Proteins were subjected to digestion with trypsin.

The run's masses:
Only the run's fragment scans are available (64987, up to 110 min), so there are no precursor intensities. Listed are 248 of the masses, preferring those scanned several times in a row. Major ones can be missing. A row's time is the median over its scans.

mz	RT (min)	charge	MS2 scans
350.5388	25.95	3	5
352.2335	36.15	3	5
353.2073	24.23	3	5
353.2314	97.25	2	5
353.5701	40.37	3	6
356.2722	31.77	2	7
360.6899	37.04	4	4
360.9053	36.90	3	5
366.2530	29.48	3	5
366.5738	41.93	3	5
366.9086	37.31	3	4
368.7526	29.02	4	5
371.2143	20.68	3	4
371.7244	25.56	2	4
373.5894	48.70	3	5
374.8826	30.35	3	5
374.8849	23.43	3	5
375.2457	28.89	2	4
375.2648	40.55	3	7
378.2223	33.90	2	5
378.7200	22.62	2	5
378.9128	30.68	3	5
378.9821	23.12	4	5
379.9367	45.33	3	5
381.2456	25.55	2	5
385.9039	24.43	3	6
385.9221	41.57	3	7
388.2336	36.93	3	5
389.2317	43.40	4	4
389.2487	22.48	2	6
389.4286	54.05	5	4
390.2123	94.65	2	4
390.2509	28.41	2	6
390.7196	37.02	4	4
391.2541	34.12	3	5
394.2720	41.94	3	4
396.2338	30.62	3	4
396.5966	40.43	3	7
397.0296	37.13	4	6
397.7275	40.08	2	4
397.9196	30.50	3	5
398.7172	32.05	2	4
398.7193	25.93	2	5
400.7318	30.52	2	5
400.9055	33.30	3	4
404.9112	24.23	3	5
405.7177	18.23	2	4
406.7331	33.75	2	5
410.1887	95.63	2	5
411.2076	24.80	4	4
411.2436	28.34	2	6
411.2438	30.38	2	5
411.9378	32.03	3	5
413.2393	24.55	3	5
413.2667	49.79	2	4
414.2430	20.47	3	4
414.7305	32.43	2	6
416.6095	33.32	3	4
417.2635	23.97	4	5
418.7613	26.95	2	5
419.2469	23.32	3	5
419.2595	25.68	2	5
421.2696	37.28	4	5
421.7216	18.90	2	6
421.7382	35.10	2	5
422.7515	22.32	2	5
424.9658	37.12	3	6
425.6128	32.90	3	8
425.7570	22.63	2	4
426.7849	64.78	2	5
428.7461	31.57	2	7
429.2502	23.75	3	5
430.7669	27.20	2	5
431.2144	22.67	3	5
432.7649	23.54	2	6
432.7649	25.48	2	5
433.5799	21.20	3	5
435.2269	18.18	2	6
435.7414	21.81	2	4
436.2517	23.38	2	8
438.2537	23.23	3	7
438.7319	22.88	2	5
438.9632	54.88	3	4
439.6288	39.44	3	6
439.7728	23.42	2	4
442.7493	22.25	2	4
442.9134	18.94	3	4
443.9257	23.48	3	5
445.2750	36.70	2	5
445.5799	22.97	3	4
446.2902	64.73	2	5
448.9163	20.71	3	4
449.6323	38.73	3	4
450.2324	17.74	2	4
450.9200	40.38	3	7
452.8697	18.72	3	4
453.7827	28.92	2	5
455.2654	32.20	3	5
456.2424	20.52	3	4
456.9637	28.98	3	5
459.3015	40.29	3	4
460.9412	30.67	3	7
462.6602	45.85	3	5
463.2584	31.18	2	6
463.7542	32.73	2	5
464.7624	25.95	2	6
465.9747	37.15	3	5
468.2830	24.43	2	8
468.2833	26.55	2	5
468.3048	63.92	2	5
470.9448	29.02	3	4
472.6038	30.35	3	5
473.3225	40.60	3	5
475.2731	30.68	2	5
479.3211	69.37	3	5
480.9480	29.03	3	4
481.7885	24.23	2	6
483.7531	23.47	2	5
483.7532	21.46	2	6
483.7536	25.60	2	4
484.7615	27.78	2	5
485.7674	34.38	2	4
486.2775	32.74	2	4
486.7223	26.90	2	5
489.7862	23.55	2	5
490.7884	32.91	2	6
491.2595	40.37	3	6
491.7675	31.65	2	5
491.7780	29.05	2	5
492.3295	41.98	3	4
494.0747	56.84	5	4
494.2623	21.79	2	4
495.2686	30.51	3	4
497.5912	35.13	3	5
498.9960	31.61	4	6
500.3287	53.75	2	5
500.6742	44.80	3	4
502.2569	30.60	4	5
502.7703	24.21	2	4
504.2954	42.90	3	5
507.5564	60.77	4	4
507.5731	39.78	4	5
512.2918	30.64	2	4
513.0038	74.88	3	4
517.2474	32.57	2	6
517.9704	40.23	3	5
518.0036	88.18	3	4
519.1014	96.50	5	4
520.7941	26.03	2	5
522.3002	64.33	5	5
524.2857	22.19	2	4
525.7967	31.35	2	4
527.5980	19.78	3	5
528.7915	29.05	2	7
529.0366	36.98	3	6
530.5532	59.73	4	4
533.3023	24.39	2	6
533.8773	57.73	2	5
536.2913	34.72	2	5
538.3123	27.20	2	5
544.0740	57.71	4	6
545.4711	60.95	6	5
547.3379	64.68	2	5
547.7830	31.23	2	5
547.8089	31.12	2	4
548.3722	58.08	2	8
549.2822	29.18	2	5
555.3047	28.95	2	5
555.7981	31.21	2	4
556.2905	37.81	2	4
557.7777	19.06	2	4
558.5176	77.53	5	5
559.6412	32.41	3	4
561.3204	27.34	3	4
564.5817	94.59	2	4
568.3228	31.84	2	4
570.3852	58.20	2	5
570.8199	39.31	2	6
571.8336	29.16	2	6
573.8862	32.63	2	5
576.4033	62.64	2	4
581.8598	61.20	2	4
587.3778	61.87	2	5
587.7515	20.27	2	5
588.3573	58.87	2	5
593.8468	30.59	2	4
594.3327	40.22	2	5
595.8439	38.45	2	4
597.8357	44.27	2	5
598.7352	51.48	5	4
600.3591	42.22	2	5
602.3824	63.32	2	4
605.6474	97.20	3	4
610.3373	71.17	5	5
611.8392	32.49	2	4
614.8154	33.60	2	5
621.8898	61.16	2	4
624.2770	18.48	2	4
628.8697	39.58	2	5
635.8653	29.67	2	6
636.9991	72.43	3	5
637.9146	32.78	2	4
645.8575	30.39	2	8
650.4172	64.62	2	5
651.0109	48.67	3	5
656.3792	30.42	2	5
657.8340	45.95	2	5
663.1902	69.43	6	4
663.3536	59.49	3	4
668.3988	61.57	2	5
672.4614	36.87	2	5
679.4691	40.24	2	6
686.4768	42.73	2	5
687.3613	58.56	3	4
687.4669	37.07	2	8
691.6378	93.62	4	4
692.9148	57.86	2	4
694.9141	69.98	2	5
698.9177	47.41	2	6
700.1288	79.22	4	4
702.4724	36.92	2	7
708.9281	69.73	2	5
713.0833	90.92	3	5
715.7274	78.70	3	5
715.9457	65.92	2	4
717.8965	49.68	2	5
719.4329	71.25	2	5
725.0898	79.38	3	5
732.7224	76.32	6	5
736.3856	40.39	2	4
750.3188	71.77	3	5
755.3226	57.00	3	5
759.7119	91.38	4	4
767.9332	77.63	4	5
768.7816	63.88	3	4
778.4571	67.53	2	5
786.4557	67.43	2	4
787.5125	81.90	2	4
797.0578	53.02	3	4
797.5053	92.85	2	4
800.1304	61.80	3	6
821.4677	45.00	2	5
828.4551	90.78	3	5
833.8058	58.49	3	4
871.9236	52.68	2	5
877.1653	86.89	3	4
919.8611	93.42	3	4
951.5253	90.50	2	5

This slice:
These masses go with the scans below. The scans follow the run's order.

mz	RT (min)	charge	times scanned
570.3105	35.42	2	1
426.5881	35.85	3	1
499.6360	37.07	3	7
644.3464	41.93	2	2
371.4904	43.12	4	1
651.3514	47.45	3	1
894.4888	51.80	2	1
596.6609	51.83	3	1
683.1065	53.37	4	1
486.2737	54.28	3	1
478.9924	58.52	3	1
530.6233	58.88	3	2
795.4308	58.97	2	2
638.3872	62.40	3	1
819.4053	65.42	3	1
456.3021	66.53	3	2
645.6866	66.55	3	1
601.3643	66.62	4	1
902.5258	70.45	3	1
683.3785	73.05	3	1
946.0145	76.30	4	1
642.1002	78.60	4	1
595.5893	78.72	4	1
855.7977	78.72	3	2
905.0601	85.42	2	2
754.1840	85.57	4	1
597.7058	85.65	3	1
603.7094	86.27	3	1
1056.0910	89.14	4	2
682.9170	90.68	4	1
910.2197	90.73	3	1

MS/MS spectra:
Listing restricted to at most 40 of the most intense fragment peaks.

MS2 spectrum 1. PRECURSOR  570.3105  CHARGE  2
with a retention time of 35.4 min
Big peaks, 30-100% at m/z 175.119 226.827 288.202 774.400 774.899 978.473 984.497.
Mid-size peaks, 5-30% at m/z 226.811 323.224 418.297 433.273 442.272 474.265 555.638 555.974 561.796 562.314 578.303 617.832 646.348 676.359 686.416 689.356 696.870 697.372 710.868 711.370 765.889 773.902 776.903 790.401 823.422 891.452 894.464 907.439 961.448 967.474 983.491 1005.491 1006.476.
Match: [TMTpro]-QENFAAR (prob. 99%)
Peak labels: 175.119 -> y1, 433.273 -> b1, 561.796 -> parent-NH3++, 562.314 -> b2, 578.303 -> y5, 676.359 -> b3, 823.422 -> b4, 894.464 -> b5

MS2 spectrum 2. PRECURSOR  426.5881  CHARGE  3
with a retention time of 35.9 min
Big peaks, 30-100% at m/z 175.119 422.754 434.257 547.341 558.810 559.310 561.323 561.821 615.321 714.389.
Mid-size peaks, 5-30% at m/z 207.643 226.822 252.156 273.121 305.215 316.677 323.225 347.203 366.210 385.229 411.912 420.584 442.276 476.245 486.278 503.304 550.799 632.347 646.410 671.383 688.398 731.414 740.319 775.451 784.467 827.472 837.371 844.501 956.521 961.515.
Match: [TMTpro]-EIVETARR (prob. 99%)
Peak labels: 175.119 -> y1, 252.156 -> y4++, 305.215 -> whole tag, 316.677 -> y5++, 366.210 -> y6++, 385.229 -> y3-NH3, 420.584 -> parent-H2O+++, 422.754 -> y7++, 434.257 -> b1, 486.278 -> y4-NH3, 503.304 -> y4, 547.341 -> b2, 615.321 -> y5-NH3, 632.347 -> y5, 646.410 -> b3, 714.389 -> y6-NH3, 731.414 -> y6, 775.451 -> b4, 827.472 -> y7-NH3, 844.501 -> y7

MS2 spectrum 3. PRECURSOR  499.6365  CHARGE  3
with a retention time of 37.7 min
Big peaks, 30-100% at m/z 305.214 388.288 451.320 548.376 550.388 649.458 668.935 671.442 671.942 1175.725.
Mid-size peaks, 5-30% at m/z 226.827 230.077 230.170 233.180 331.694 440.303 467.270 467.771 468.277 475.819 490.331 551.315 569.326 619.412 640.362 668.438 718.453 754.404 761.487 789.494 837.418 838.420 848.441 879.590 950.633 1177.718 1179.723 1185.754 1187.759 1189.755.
Match: NDK[TMTpro]GEVVK[TMTpro] (prob. 98%)
Peak labels: 230.077 -> b2, 305.214 -> whole tag, 331.694 -> b3++, 451.320 -> y1, 550.388 -> y2, 649.458 -> y3, 848.441 -> b5

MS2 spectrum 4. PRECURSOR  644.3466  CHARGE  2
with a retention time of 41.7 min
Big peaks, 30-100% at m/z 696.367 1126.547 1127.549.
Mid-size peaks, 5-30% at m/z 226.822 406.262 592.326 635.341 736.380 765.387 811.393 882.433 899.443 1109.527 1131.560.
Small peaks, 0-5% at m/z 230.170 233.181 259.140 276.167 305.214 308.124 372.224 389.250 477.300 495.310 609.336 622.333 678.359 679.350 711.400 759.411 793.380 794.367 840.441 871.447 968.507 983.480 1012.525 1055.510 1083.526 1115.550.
Match: [TMTpro]-SADFSSLTR (prob. 30%)
Peak labels: 259.140 -> y2-NH3, 276.167 -> y2, 305.214 -> whole tag, 372.224 -> y3-NH3, 389.250 -> y3, 635.341 -> parent-H2O++, 871.447 -> a6, 899.443 -> b6, 1012.525 -> b7

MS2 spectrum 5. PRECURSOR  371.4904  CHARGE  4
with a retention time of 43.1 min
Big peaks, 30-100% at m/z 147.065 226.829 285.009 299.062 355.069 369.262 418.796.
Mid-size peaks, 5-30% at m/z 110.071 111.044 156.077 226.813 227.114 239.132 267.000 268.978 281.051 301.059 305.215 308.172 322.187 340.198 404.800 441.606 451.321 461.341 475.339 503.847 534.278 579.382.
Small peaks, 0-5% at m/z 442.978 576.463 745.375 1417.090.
Match: [TMTpro]-K[TMTpro]VIGHLAH (prob. 99%)
Peak labels: 110.071 -> imm. H, 156.077 -> y1, 227.114 -> y2, 239.132 -> y4++, 305.215 -> whole tag, 308.172 -> internal-IGH, 322.187 -> y3-H2O, 340.198 -> y3, 369.262 -> b1++, 418.796 -> b2++, 475.339 -> b3++, 503.847 -> b4++, 534.278 -> y5

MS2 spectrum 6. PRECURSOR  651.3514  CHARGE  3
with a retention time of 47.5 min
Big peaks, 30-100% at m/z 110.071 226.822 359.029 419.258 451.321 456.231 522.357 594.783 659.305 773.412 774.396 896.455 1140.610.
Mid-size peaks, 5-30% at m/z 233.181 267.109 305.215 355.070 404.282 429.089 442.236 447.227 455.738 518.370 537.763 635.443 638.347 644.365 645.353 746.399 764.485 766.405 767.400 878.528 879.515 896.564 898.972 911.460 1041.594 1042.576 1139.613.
Match: [TMTpro]-NPQ[Deamidated]EHYNELAK[TMTpro] (prob. 95%)
Peak labels: 110.071 -> imm. H, 267.109 -> internal-EH, 305.215 -> whole tag, 419.258 -> b1, 447.227 -> b5-H2O++, 451.321 -> y1, 456.231 -> b5++, 522.357 -> y2, 537.763 -> b6++, 594.783 -> b7++, 635.443 -> y3, 645.353 -> b3, 659.305 -> b8++, 746.399 -> a4, 764.485 -> y4, 767.400 -> y10++, 774.396 -> b4, 878.528 -> y5, 911.460 -> b5, 1041.594 -> y6

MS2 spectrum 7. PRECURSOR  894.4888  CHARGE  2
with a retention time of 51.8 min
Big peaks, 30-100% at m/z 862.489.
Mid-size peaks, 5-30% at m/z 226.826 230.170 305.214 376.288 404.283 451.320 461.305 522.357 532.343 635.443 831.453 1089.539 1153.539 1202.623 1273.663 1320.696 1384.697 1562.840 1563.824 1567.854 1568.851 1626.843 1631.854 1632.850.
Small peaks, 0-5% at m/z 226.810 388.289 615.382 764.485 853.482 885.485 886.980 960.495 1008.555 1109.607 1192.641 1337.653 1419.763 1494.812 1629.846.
Match: [TMTpro]-VGAM[Oxidation]TDEEIAK[TMTpro] (prob. 99%)
Peak labels: 305.214 -> whole tag, 376.288 -> a1, 404.283 -> b1, 451.320 -> y1, 461.305 -> b2, 522.357 -> y2, 532.343 -> b3, 615.382 -> b4-CH4SO, 635.443 -> y3, 764.485 -> y4, 831.453 -> b6-CH4SO, 862.489 -> parent-CH4SO++, 885.485 -> parent-H2O++, 960.495 -> b7-CH4SO, 1008.555 -> y6, 1089.539 -> b8-CH4SO, 1109.607 -> y7, 1153.539 -> b8, 1192.641 -> y8-CH4SO, 1202.623 -> b9-CH4SO, 1273.663 -> b10-CH4SO, 1320.696 -> y10-CH4SO, 1337.653 -> b10, 1384.697 -> y10

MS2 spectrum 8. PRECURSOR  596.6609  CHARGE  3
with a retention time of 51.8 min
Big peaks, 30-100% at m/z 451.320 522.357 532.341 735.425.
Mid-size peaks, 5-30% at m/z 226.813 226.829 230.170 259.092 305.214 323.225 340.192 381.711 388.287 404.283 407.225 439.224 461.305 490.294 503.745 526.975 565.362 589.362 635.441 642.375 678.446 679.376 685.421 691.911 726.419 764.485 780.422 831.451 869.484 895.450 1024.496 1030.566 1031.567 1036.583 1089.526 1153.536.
The same neutral mass as scan 7, in a different charge state and at about the same time. The peaks in common include that scan's b1, b2, b3, b8, y1, y2, y3 and y4.
Match: [TMTpro]-VGAM[Oxidation]TDEEIAK[TMTpro] (prob. 99%)
Peak labels: 259.092 -> internal-EE, 305.214 -> whole tag, 404.283 -> b1, 451.320 -> y1, 461.305 -> b2, 522.357 -> y2, 532.341 -> b3, 635.441 -> y3, 679.376 -> b4, 764.485 -> y4, 780.422 -> b5, 831.451 -> b6-CH4SO, 895.450 -> b6, 1024.496 -> b7, 1153.536 -> b8

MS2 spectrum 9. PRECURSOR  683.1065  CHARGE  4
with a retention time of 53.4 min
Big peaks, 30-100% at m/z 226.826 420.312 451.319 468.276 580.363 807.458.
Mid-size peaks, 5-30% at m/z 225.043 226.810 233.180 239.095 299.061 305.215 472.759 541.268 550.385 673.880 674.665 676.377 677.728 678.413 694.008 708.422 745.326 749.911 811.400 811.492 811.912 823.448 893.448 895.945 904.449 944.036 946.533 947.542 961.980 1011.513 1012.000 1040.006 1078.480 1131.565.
Match: [TMTpro]-YPIEHYENRDVSVDGAEK[TMTpro] (prob. 99%)
Peak labels: 305.215 -> whole tag, 451.319 -> y1, 468.276 -> b1, 472.759 -> b5++, 541.268 -> b10+++, 580.363 -> y2, 674.665 -> b14+++, 678.413 -> b3, 708.422 -> y4, 807.458 -> b4, 811.400 -> b10++, 811.912 -> y12++, 823.448 -> y5, 893.448 -> y13++, 895.945 -> b12-NH3++, 904.449 -> b12++, 961.980 -> y14++, 1040.006 -> b15++, 1131.565 -> y17++

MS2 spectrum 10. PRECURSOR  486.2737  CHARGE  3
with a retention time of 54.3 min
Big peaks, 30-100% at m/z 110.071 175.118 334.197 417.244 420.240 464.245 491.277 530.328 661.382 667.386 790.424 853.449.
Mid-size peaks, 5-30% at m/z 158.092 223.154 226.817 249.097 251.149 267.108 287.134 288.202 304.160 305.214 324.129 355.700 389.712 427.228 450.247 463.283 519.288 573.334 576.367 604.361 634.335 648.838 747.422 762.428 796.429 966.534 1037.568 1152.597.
Match: [TMTpro]-DALGEHILER (prob. 99%)
Peak labels: 110.071 -> imm. H, 158.092 -> y1-NH3, 175.118 -> y1, 223.154 -> internal-HI-CO, 249.097 -> internal-EH-H2O, 251.149 -> internal-HI, 267.108 -> internal-EH, 287.134 -> y2-NH3, 304.160 -> y2, 305.214 -> whole tag, 324.129 -> internal-GEH, 334.197 -> y5++, 389.712 -> y6-H2O++, 417.244 -> y3, 420.240 -> b1, 427.228 -> y7++, 463.283 -> a2, 464.245 -> b6++, 491.277 -> b2, 519.288 -> y9++, 530.328 -> y4, 576.367 -> a3, 604.361 -> b3, 661.382 -> b4, 667.386 -> y5, 762.428 -> a5, 790.424 -> b5, 796.429 -> y6, 853.449 -> y7, 966.534 -> y8, 1037.568 -> y9

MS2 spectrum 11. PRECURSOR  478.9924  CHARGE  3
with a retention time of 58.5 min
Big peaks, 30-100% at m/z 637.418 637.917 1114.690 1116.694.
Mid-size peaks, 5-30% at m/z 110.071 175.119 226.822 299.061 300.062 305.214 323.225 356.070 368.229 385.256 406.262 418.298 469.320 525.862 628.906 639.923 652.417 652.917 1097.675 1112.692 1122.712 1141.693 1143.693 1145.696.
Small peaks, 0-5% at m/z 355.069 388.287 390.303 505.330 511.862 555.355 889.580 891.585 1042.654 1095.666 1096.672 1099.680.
Match: [TMTpro]-TVK[TMTpro]LPLR (prob. 95%)
Peak labels: 175.119 -> y1, 305.214 -> whole tag, 368.229 -> y3-NH3, 385.256 -> y3, 406.262 -> b1, 469.320 -> b3++, 505.330 -> b2, 525.862 -> b4++

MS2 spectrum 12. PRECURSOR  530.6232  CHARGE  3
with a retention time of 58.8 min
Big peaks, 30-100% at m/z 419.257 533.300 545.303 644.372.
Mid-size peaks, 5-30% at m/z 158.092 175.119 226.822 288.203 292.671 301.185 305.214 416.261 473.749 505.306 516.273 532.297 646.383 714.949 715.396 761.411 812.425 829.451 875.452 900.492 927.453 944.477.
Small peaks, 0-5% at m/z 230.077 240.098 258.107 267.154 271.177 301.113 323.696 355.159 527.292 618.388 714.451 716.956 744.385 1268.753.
Match: [TMTpro]-NNLDNAVEQLR (prob. 99%)
Peak labels: 158.092 -> y1-NH3, 175.119 -> y1, 230.077 -> internal-DN, 240.098 -> internal-EQ-H2O, 258.107 -> internal-EQ, 271.177 -> y2-NH3, 288.203 -> y2, 301.113 -> internal-DNA, 305.214 -> whole tag, 416.261 -> y3, 419.257 -> b1, 505.306 -> a2, 516.273 -> b2-NH3, 527.292 -> y4-H2O, 533.300 -> b2, 545.303 -> y4, 618.388 -> a3, 644.372 -> y5, 646.383 -> b3, 744.385 -> b4-NH3, 761.411 -> b4, 812.425 -> y7-NH3, 829.451 -> y7, 875.452 -> b5, 927.453 -> y8-NH3, 944.477 -> y8

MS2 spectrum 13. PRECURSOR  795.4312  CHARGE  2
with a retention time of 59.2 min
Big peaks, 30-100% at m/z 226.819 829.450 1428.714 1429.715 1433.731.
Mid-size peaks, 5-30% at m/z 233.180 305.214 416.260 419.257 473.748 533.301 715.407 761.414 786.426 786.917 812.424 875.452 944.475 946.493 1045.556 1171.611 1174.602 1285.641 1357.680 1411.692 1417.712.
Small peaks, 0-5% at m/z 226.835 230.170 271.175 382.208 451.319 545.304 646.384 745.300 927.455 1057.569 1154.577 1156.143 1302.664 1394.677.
Same neutral mass as scan 12, at another charge and at about the same time. Shared peaks include that scan's b2, b3, b4, b5, y3, y4, y7 and y8.
Match: [TMTpro]-NNLDNAVEQLR (prob. 99%)
Peak labels: 271.175 -> y2-NH3, 305.214 -> whole tag, 416.260 -> y3, 419.257 -> b1, 533.301 -> b2, 545.304 -> y4, 646.384 -> b3, 715.407 -> y6, 761.414 -> b4, 786.426 -> parent-H2O++, 786.917 -> parent-NH3++, 812.424 -> y7-NH3, 829.450 -> y7, 875.452 -> b5, 927.455 -> y8-NH3, 944.475 -> y8, 946.493 -> b6, 1045.556 -> b7, 1057.569 -> y9, 1154.577 -> y10-NH3, 1171.611 -> y10, 1174.602 -> b8, 1285.641 -> b9-NH3, 1302.664 -> b9

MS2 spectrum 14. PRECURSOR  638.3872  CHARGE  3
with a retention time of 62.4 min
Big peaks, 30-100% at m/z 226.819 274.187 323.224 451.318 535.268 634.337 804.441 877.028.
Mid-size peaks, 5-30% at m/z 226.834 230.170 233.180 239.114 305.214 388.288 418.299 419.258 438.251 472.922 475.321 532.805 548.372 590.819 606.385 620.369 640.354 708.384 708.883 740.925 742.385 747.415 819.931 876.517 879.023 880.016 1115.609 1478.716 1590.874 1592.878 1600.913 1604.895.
Match: no confident match

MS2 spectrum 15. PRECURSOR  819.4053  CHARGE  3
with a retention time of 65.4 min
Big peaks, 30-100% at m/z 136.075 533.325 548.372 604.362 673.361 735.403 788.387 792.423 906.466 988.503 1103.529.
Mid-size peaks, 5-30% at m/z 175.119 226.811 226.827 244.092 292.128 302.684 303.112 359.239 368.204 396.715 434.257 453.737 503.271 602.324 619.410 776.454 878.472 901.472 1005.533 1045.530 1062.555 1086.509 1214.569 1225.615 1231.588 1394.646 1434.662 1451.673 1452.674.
Match: [TMTpro]-EVAMGNVGYQDSLDANEAIR (prob. 99%)
Peak labels: 136.075 -> imm. Y, 175.119 -> y1, 244.092 -> internal-QD, 292.128 -> internal-YQ, 303.112 -> internal-MGN, 359.239 -> y3, 434.257 -> b1, 533.325 -> b2, 602.324 -> y5, 604.362 -> b3, 673.361 -> y6, 735.403 -> b4, 788.387 -> y7, 792.423 -> b5, 878.472 -> a6, 901.472 -> y8, 906.466 -> b6, 988.503 -> y9, 1005.533 -> b7, 1045.530 -> b8-NH3, 1062.555 -> b8, 1086.509 -> y10-NH3, 1103.529 -> y10, 1214.569 -> y11-NH3, 1225.615 -> b9, 1231.588 -> y11, 1394.646 -> y12, 1451.673 -> y13, 1452.674 -> y13 isotope

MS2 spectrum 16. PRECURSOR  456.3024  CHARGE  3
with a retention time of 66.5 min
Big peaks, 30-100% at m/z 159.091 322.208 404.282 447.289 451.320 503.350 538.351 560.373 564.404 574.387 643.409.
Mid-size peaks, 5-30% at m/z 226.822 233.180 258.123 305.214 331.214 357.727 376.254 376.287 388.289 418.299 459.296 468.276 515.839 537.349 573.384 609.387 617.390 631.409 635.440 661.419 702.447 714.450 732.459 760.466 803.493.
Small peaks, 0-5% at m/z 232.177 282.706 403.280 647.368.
Match: [TMTpro]-AALTAALK[TMTpro] (prob. 99%)
Peak labels: 282.706 -> y2++, 305.214 -> whole tag, 376.254 -> b1, 447.289 -> b2, 451.320 -> y1, 560.373 -> b3, 564.404 -> y2, 635.440 -> y3, 643.409 -> b4-H2O, 661.419 -> b4, 714.450 -> b5-H2O, 732.459 -> b5, 803.493 -> b6

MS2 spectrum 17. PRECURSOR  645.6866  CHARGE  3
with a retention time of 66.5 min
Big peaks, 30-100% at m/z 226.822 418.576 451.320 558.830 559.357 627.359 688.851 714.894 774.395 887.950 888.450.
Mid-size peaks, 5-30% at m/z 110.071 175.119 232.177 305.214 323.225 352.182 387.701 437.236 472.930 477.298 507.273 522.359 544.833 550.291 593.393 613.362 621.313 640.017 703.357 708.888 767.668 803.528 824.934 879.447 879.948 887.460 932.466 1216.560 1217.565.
Match: [TMTpro]-SN[Deamidated]NIRIEEDLLGTR (prob. 65%)
Peak labels: 175.119 -> y1, 305.214 -> whole tag, 437.236 -> b5-NH3++, 507.273 -> b2, 559.357 -> y5, 621.313 -> b3, 688.851 -> b9++, 714.894 -> y12++, 932.466 -> y8

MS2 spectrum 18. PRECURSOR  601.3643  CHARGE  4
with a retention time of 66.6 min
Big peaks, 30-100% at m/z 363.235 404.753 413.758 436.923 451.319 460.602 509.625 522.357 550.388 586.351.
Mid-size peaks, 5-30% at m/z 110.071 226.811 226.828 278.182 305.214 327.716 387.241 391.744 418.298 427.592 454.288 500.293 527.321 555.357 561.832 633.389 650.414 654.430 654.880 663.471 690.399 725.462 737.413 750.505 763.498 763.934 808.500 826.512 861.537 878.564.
Match: [TMTpro]-VK[TMTpro]GYDHAFLLQAK[TMTpro] (prob. 99%)
Peak labels: 110.071 -> imm. H, 305.214 -> whole tag, 436.923 -> b6+++, 451.319 -> y1, 460.602 -> b7+++, 509.625 -> b8+++, 522.357 -> y2, 586.351 -> b5++, 633.389 -> y3-NH3, 650.414 -> y3, 654.880 -> b6++, 690.399 -> b7++, 763.498 -> y4, 763.934 -> b8++
Probably mixed in: [TMTpro]-IHVATVQSLVK[TMTpro]/3 at m/z 601.72, with 550.388 -> y2, 555.357 -> b2, 663.471 -> y3, 725.462 -> b4, 750.505 -> y4, 826.512 -> b5, 878.564 -> y5

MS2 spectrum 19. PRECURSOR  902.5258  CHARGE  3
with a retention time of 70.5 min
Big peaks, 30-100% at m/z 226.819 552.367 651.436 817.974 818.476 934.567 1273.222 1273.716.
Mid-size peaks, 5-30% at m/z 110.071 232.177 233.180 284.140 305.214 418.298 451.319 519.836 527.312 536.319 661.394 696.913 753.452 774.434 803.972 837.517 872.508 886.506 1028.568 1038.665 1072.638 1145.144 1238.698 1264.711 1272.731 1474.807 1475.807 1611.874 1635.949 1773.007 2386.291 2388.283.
Match: [TMTpro]-LGMK[TMTpro]PGEAIEHPWVTK[TMTpro] (prob. 99%)
Peak labels: 110.071 -> imm. H, 284.140 -> internal-PW, 305.214 -> whole tag, 418.298 -> b1, 451.319 -> y1, 519.836 -> b4++, 527.312 -> y6-H2O++, 536.319 -> y6++, 552.367 -> y2, 651.436 -> y3, 661.394 -> b7++, 696.913 -> b8++, 753.452 -> b9++, 817.974 -> b10++, 818.476 -> b10++ isotope, 837.517 -> y4, 886.506 -> b11++, 934.567 -> y5, 1038.665 -> b4

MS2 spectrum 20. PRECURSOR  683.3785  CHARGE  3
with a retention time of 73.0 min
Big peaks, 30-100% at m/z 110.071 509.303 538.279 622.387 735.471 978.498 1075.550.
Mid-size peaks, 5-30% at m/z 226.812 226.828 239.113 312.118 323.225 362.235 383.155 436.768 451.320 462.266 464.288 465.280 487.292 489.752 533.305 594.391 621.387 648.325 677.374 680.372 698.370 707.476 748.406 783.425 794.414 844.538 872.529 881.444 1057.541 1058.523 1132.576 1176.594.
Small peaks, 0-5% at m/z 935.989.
Match: [TMTpro]-GFILHTPPSNFASSIR (prob. 99%)
Peak labels: 110.071 -> imm. H, 239.113 -> internal-HT, 362.235 -> b1, 436.768 -> b5++, 462.266 -> y4, 465.280 -> internal-ILHT, 487.292 -> b6++, 489.752 -> y9++, 509.303 -> b2, 533.305 -> y5, 538.279 -> y10++, 594.391 -> a3, 622.387 -> b3, 648.325 -> y12-H2O++, 677.374 -> parent-H2O+++, 680.372 -> y6, 707.476 -> a4, 735.471 -> b4, 794.414 -> y7, 844.538 -> a5, 872.529 -> b5, 881.444 -> y8, 978.498 -> y9, 1057.541 -> y10-H2O, 1058.523 -> y10-NH3, 1075.550 -> y10, 1176.594 -> y11

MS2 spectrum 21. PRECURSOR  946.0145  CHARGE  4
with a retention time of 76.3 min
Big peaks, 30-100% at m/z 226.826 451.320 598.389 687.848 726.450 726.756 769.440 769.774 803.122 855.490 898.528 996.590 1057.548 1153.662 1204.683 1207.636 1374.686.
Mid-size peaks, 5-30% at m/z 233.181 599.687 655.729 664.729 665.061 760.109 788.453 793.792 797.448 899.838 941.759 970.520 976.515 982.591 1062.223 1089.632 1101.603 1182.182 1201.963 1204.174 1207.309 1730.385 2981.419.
Match: [TMTpro]-YWRPASALNK[TMTpro]PVWQTPGYSDEQFK[TMTpro] (prob. 90%)
Peak labels: 451.320 -> y1, 598.389 -> y2, 664.729 -> b12+++, 665.061 -> b12+++ isotope, 687.848 -> y9++, 726.450 -> y3, 726.756 -> b13+++, 769.440 -> b14+++, 769.774 -> b14+++ isotope, 803.122 -> b15+++, 855.490 -> y4, 898.528 -> b10++, 941.759 -> parent-NH3++++, 970.520 -> y5, 996.590 -> b12++, 1057.548 -> y6, 1089.632 -> b13++, 1153.662 -> b14++, 1204.174 -> b15++, 1204.683 -> b15++ isotope, 1374.686 -> y9

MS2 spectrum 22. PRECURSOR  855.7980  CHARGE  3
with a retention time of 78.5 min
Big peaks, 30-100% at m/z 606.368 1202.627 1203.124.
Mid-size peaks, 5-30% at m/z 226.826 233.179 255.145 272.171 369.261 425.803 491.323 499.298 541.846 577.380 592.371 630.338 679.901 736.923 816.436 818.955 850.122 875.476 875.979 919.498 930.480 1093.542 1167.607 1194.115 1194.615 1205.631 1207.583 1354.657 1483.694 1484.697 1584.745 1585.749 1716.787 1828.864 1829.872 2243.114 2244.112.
Match: [TMTpro]-K[TMTpro]LMTEFNYNSVMQVPR (prob. 99%)
Peak labels: 255.145 -> y2-NH3, 272.171 -> y2, 369.261 -> b1++, 425.803 -> b2++, 491.323 -> b3++, 499.298 -> y4, 541.846 -> b4++, 606.368 -> b5++, 630.338 -> y5, 679.901 -> b6++, 736.923 -> b7++, 816.436 -> y7, 850.122 -> parent-NH3+++, 875.476 -> b9++, 875.979 -> b9++ isotope, 930.480 -> y8, 1093.542 -> y9, 1207.583 -> y10, 1354.657 -> y11, 1483.694 -> y12, 1484.697 -> y12 isotope, 1584.745 -> y13, 1585.749 -> y13 isotope, 1828.864 -> y15, 1829.872 -> y15 isotope

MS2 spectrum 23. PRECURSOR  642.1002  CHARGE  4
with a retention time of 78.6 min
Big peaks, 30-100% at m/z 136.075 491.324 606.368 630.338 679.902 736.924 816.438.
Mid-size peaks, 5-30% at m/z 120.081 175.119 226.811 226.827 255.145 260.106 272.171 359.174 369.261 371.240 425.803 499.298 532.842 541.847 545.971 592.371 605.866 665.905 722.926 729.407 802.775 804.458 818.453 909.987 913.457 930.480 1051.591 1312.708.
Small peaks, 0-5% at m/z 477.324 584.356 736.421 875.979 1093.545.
Same neutral mass as scan 22, in a different charge state and at about the same time. The peaks in common include that scan's b6++, b7++, y2, y4, y5, y7, y8 and y9.
Match: [TMTpro]-K[TMTpro]LMTEFNYNSVMQVPR (prob. 99%)
Peak labels: 120.081 -> imm. F, 136.075 -> imm. Y, 175.119 -> y1, 255.145 -> y2-NH3, 260.106 -> internal-MQ, 272.171 -> y2, 359.174 -> internal-VMQ, 369.261 -> b1++, 371.240 -> y3, 425.803 -> b2++, 491.324 -> b3++, 499.298 -> y4, 532.842 -> b4-H2O++, 541.847 -> b4++, 606.368 -> b5++, 630.338 -> y5, 679.902 -> b6++, 729.407 -> y6, 736.924 -> b7++, 816.438 -> y7, 818.453 -> b8++, 909.987 -> b10-H2O++, 913.457 -> y8-NH3, 930.480 -> y8, 1093.545 -> y9

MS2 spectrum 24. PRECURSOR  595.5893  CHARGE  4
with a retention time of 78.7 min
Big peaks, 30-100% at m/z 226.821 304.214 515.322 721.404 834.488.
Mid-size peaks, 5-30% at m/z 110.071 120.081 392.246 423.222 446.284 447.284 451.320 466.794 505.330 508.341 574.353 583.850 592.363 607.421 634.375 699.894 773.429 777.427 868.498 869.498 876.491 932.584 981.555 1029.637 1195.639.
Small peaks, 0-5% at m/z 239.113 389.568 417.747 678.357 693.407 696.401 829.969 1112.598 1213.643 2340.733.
Match: [TMTpro]-SLSELFMTHPPLDK[TMTpro]R (prob. 99%)
Peak labels: 110.071 -> imm. H, 120.081 -> imm. F, 239.113 -> internal-TH, 304.214 -> y2++, 389.568 -> y7+++, 392.246 -> b1, 423.222 -> internal-PPLD, 466.794 -> y5++, 505.330 -> b2, 515.322 -> y6++, 574.353 -> b3-H2O, 583.850 -> y7++, 592.363 -> b3, 607.421 -> y2, 634.375 -> y8++, 693.407 -> a4, 699.894 -> y9++, 721.404 -> b4, 773.429 -> y10++, 829.969 -> y11++, 834.488 -> b5, 932.584 -> y5, 981.555 -> b6, 1029.637 -> y6, 1112.598 -> b7, 1195.639 -> b8-H2O, 1213.643 -> b8
Probably mixed in: [TMTpro]-NAMGVVLTGMGK[TMTpro]/3 at m/z 596.01, with 451.320 -> y1, 508.341 -> y2, 678.357 -> b4, 696.401 -> y4, 777.427 -> b5, 876.491 -> b6

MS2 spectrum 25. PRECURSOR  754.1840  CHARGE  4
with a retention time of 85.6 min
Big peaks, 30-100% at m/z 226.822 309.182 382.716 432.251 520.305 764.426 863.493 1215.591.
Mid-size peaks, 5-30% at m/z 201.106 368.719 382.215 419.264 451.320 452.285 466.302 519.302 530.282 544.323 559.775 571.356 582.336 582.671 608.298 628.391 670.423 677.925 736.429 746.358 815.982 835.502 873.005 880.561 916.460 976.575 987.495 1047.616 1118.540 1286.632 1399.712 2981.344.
Match: [TMTpro]-HK[TMTpro]GPLNVFENIEM[Oxidation]PLVPVLSR (prob. 90%)
Peak labels: 419.264 -> b6+++, 452.285 -> b7+++, 466.302 -> b3++, 544.323 -> b9+++, 571.356 -> y5, 582.336 -> b10+++, 582.671 -> b10+++ isotope, 628.391 -> b6++, 670.423 -> y6, 677.925 -> b7++, 815.982 -> b9++, 873.005 -> b10++, 880.561 -> y8
Probably mixed in: [TMTpro]-TNPFVLAPMAGITDHAFR/3 at m/z 754.74, with 520.305 -> b2, 530.282 -> y4, 746.358 -> y6, 764.426 -> b4, 863.493 -> b5, 916.460 -> y8, 976.575 -> b6, 987.495 -> y9, 1047.616 -> b7, 1118.540 -> y10, 1215.591 -> y11, 1286.632 -> y12, 1399.712 -> y13

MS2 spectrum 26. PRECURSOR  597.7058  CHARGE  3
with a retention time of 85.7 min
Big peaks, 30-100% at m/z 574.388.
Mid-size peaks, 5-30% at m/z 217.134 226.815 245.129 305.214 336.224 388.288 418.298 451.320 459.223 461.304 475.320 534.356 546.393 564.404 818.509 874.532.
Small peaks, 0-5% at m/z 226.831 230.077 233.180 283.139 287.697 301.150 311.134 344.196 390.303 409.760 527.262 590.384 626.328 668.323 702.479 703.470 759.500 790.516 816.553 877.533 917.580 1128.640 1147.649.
Match: unidentified

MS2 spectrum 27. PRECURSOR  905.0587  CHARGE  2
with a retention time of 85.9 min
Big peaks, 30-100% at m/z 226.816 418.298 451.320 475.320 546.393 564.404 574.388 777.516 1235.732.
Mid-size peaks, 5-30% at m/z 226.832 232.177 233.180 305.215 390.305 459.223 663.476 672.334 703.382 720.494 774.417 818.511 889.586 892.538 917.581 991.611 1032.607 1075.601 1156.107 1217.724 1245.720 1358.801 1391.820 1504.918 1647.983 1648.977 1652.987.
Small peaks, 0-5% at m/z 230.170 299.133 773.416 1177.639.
Match: [TMTpro]-IGVPFVDGGVIK[TMTpro] (prob. 99%)
Peak labels: 305.215 -> whole tag, 390.305 -> a1, 418.298 -> b1, 451.320 -> y1, 459.223 -> internal-PFVD, 475.320 -> b2, 546.393 -> a3, 564.404 -> y2, 574.388 -> b3, 663.476 -> y3, 720.494 -> y4, 777.516 -> y5, 818.511 -> b5, 889.586 -> a6, 892.538 -> y6, 917.581 -> b6, 991.611 -> y7, 1032.607 -> b7, 1217.724 -> y9-H2O, 1235.732 -> y9, 1245.720 -> b10, 1358.801 -> b11, 1391.820 -> y11

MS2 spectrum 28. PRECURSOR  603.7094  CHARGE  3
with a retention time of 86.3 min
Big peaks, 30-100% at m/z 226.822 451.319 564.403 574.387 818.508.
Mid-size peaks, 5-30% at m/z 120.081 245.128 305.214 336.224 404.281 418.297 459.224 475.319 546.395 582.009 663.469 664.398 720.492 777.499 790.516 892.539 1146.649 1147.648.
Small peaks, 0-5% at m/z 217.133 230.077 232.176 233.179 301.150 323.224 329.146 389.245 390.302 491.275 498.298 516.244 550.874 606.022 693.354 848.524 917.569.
The same neutral mass as scan 27, in a different charge state and at about the same time. Shared peaks include that scan's b3, b5, b6, y1, y2, y3, y4 and y6.
Match: [TMTpro]-IGVPFVDGGVIK[TMTpro] (prob. 99%)
Peak labels: 120.081 -> imm. F, 217.133 -> internal-PF-CO, 230.077 -> internal-DGG, 245.128 -> internal-PF, 305.214 -> whole tag, 329.146 -> internal-VDGG, 390.302 -> a1, 418.297 -> b1, 451.319 -> y1, 459.224 -> internal-PFVD, 475.319 -> b2, 516.244 -> internal-PFVDG, 546.395 -> a3, 564.403 -> y2, 574.387 -> b3, 663.469 -> y3, 720.492 -> y4, 790.516 -> a5, 818.508 -> b5, 892.539 -> y6, 917.569 -> b6, 1146.649 -> b9, 1147.648 -> b9 isotope

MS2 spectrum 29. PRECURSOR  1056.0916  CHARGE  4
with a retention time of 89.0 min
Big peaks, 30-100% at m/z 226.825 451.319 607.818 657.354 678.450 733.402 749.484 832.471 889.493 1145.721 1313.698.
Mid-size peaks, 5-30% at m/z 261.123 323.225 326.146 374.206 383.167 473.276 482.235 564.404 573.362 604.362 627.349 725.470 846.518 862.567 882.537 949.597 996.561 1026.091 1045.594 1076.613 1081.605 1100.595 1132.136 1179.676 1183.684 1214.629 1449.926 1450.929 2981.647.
Match: unknown

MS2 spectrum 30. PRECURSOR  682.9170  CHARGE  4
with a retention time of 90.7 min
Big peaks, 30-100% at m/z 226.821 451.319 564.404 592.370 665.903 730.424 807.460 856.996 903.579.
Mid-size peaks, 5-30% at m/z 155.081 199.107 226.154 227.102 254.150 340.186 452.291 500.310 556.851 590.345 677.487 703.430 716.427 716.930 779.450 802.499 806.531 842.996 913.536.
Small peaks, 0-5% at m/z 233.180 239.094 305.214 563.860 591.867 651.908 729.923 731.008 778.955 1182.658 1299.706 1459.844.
Match: [TMTpro]-FDK[TMTpro]LAFEPGVIPELLK[TMTpro] (prob. 99%)
Peak labels: 155.081 -> internal-PG, 199.107 -> internal-EP-CO, 227.102 -> internal-EP, 254.150 -> internal-PGV, 305.214 -> whole tag, 340.186 -> internal-IPE, 451.319 -> y1, 500.310 -> b3++, 556.851 -> b4++, 564.404 -> y2, 592.370 -> b5++, 665.903 -> b6++, 677.487 -> y3, 730.424 -> b7++, 778.955 -> b8++, 779.450 -> b8++ isotope, 806.531 -> y4, 807.460 -> b9++, 856.996 -> b10++, 903.579 -> y5, 913.536 -> b11++, 1459.844 -> b7

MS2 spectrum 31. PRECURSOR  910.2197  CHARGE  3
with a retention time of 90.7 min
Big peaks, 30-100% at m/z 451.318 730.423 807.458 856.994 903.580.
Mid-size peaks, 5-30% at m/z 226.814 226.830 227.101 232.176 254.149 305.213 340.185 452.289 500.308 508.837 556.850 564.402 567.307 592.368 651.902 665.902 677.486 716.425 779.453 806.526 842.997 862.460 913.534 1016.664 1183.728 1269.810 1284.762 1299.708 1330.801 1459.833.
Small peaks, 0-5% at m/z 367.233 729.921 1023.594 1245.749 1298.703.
Same neutral mass as scan 30, at another charge and at about the same time. Recurring here: scan 30's b9++, b10++, b11++, y1, y2, y3, y4 and y5.
Match: [TMTpro]-FDK[TMTpro]LAFEPGVIPELLK[TMTpro] (prob. 99%)
Peak labels: 227.101 -> internal-EP, 254.149 -> internal-PGV, 305.213 -> whole tag, 340.185 -> internal-IPE, 367.233 -> internal-PGVI, 451.318 -> y1, 500.308 -> b3++, 508.837 -> y6++, 556.850 -> b4++, 564.402 -> y2, 567.307 -> b2, 592.368 -> b5++, 665.902 -> b6++, 677.486 -> y3, 730.423 -> b7++, 806.526 -> y4, 807.458 -> b9++, 856.994 -> b10++, 903.580 -> y5, 913.534 -> b11++, 1016.664 -> y6, 1183.728 -> b5, 1269.810 -> y9, 1330.801 -> b6, 1459.833 -> b7

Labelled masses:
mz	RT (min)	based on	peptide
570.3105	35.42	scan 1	[TMTpro]-QENFAAR
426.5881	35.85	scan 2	[TMTpro]-EIVETARR
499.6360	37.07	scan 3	NDK[TMTpro]GEVVK[TMTpro]
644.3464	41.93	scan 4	[TMTpro]-SADFSSLTR (only a guess)
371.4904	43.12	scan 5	[TMTpro]-K[TMTpro]VIGHLAH
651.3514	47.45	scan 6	[TMTpro]-NPQ[Deamidated]EHYNELAK[TMTpro]
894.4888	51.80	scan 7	[TMTpro]-VGAM[Oxidation]TDEEIAK[TMTpro]
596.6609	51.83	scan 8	[TMTpro]-VGAM[Oxidation]TDEEIAK[TMTpro]
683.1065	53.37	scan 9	[TMTpro]-YPIEHYENRDVSVDGAEK[TMTpro]
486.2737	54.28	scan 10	[TMTpro]-DALGEHILER
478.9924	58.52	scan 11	[TMTpro]-TVK[TMTpro]LPLR
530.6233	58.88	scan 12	[TMTpro]-NNLDNAVEQLR
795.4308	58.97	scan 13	[TMTpro]-NNLDNAVEQLR
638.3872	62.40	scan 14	unassigned
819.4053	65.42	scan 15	[TMTpro]-EVAMGNVGYQDSLDANEAIR
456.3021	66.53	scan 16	[TMTpro]-AALTAALK[TMTpro]
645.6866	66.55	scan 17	[TMTpro]-SN[Deamidated]NIRIEEDLLGTR (uncertain)
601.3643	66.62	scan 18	[TMTpro]-VK[TMTpro]GYDHAFLLQAK[TMTpro]
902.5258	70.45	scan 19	[TMTpro]-LGMK[TMTpro]PGEAIEHPWVTK[TMTpro]
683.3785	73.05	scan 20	[TMTpro]-GFILHTPPSNFASSIR
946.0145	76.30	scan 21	[TMTpro]-YWRPASALNK[TMTpro]PVWQTPGYSDEQFK[TMTpro]
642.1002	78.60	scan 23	[TMTpro]-K[TMTpro]LMTEFNYNSVMQVPR
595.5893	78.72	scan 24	[TMTpro]-SLSELFMTHPPLDK[TMTpro]R
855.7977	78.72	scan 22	[TMTpro]-K[TMTpro]LMTEFNYNSVMQVPR
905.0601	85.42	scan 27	[TMTpro]-IGVPFVDGGVIK[TMTpro]
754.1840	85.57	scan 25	[TMTpro]-HK[TMTpro]GPLNVFENIEM[Oxidation]PLVPVLSR
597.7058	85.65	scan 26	unassigned
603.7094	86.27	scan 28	[TMTpro]-IGVPFVDGGVIK[TMTpro]
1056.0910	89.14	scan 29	unassigned
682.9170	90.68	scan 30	[TMTpro]-FDK[TMTpro]LAFEPGVIPELLK[TMTpro]
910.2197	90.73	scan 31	[TMTpro]-FDK[TMTpro]LAFEPGVIPELLK[TMTpro]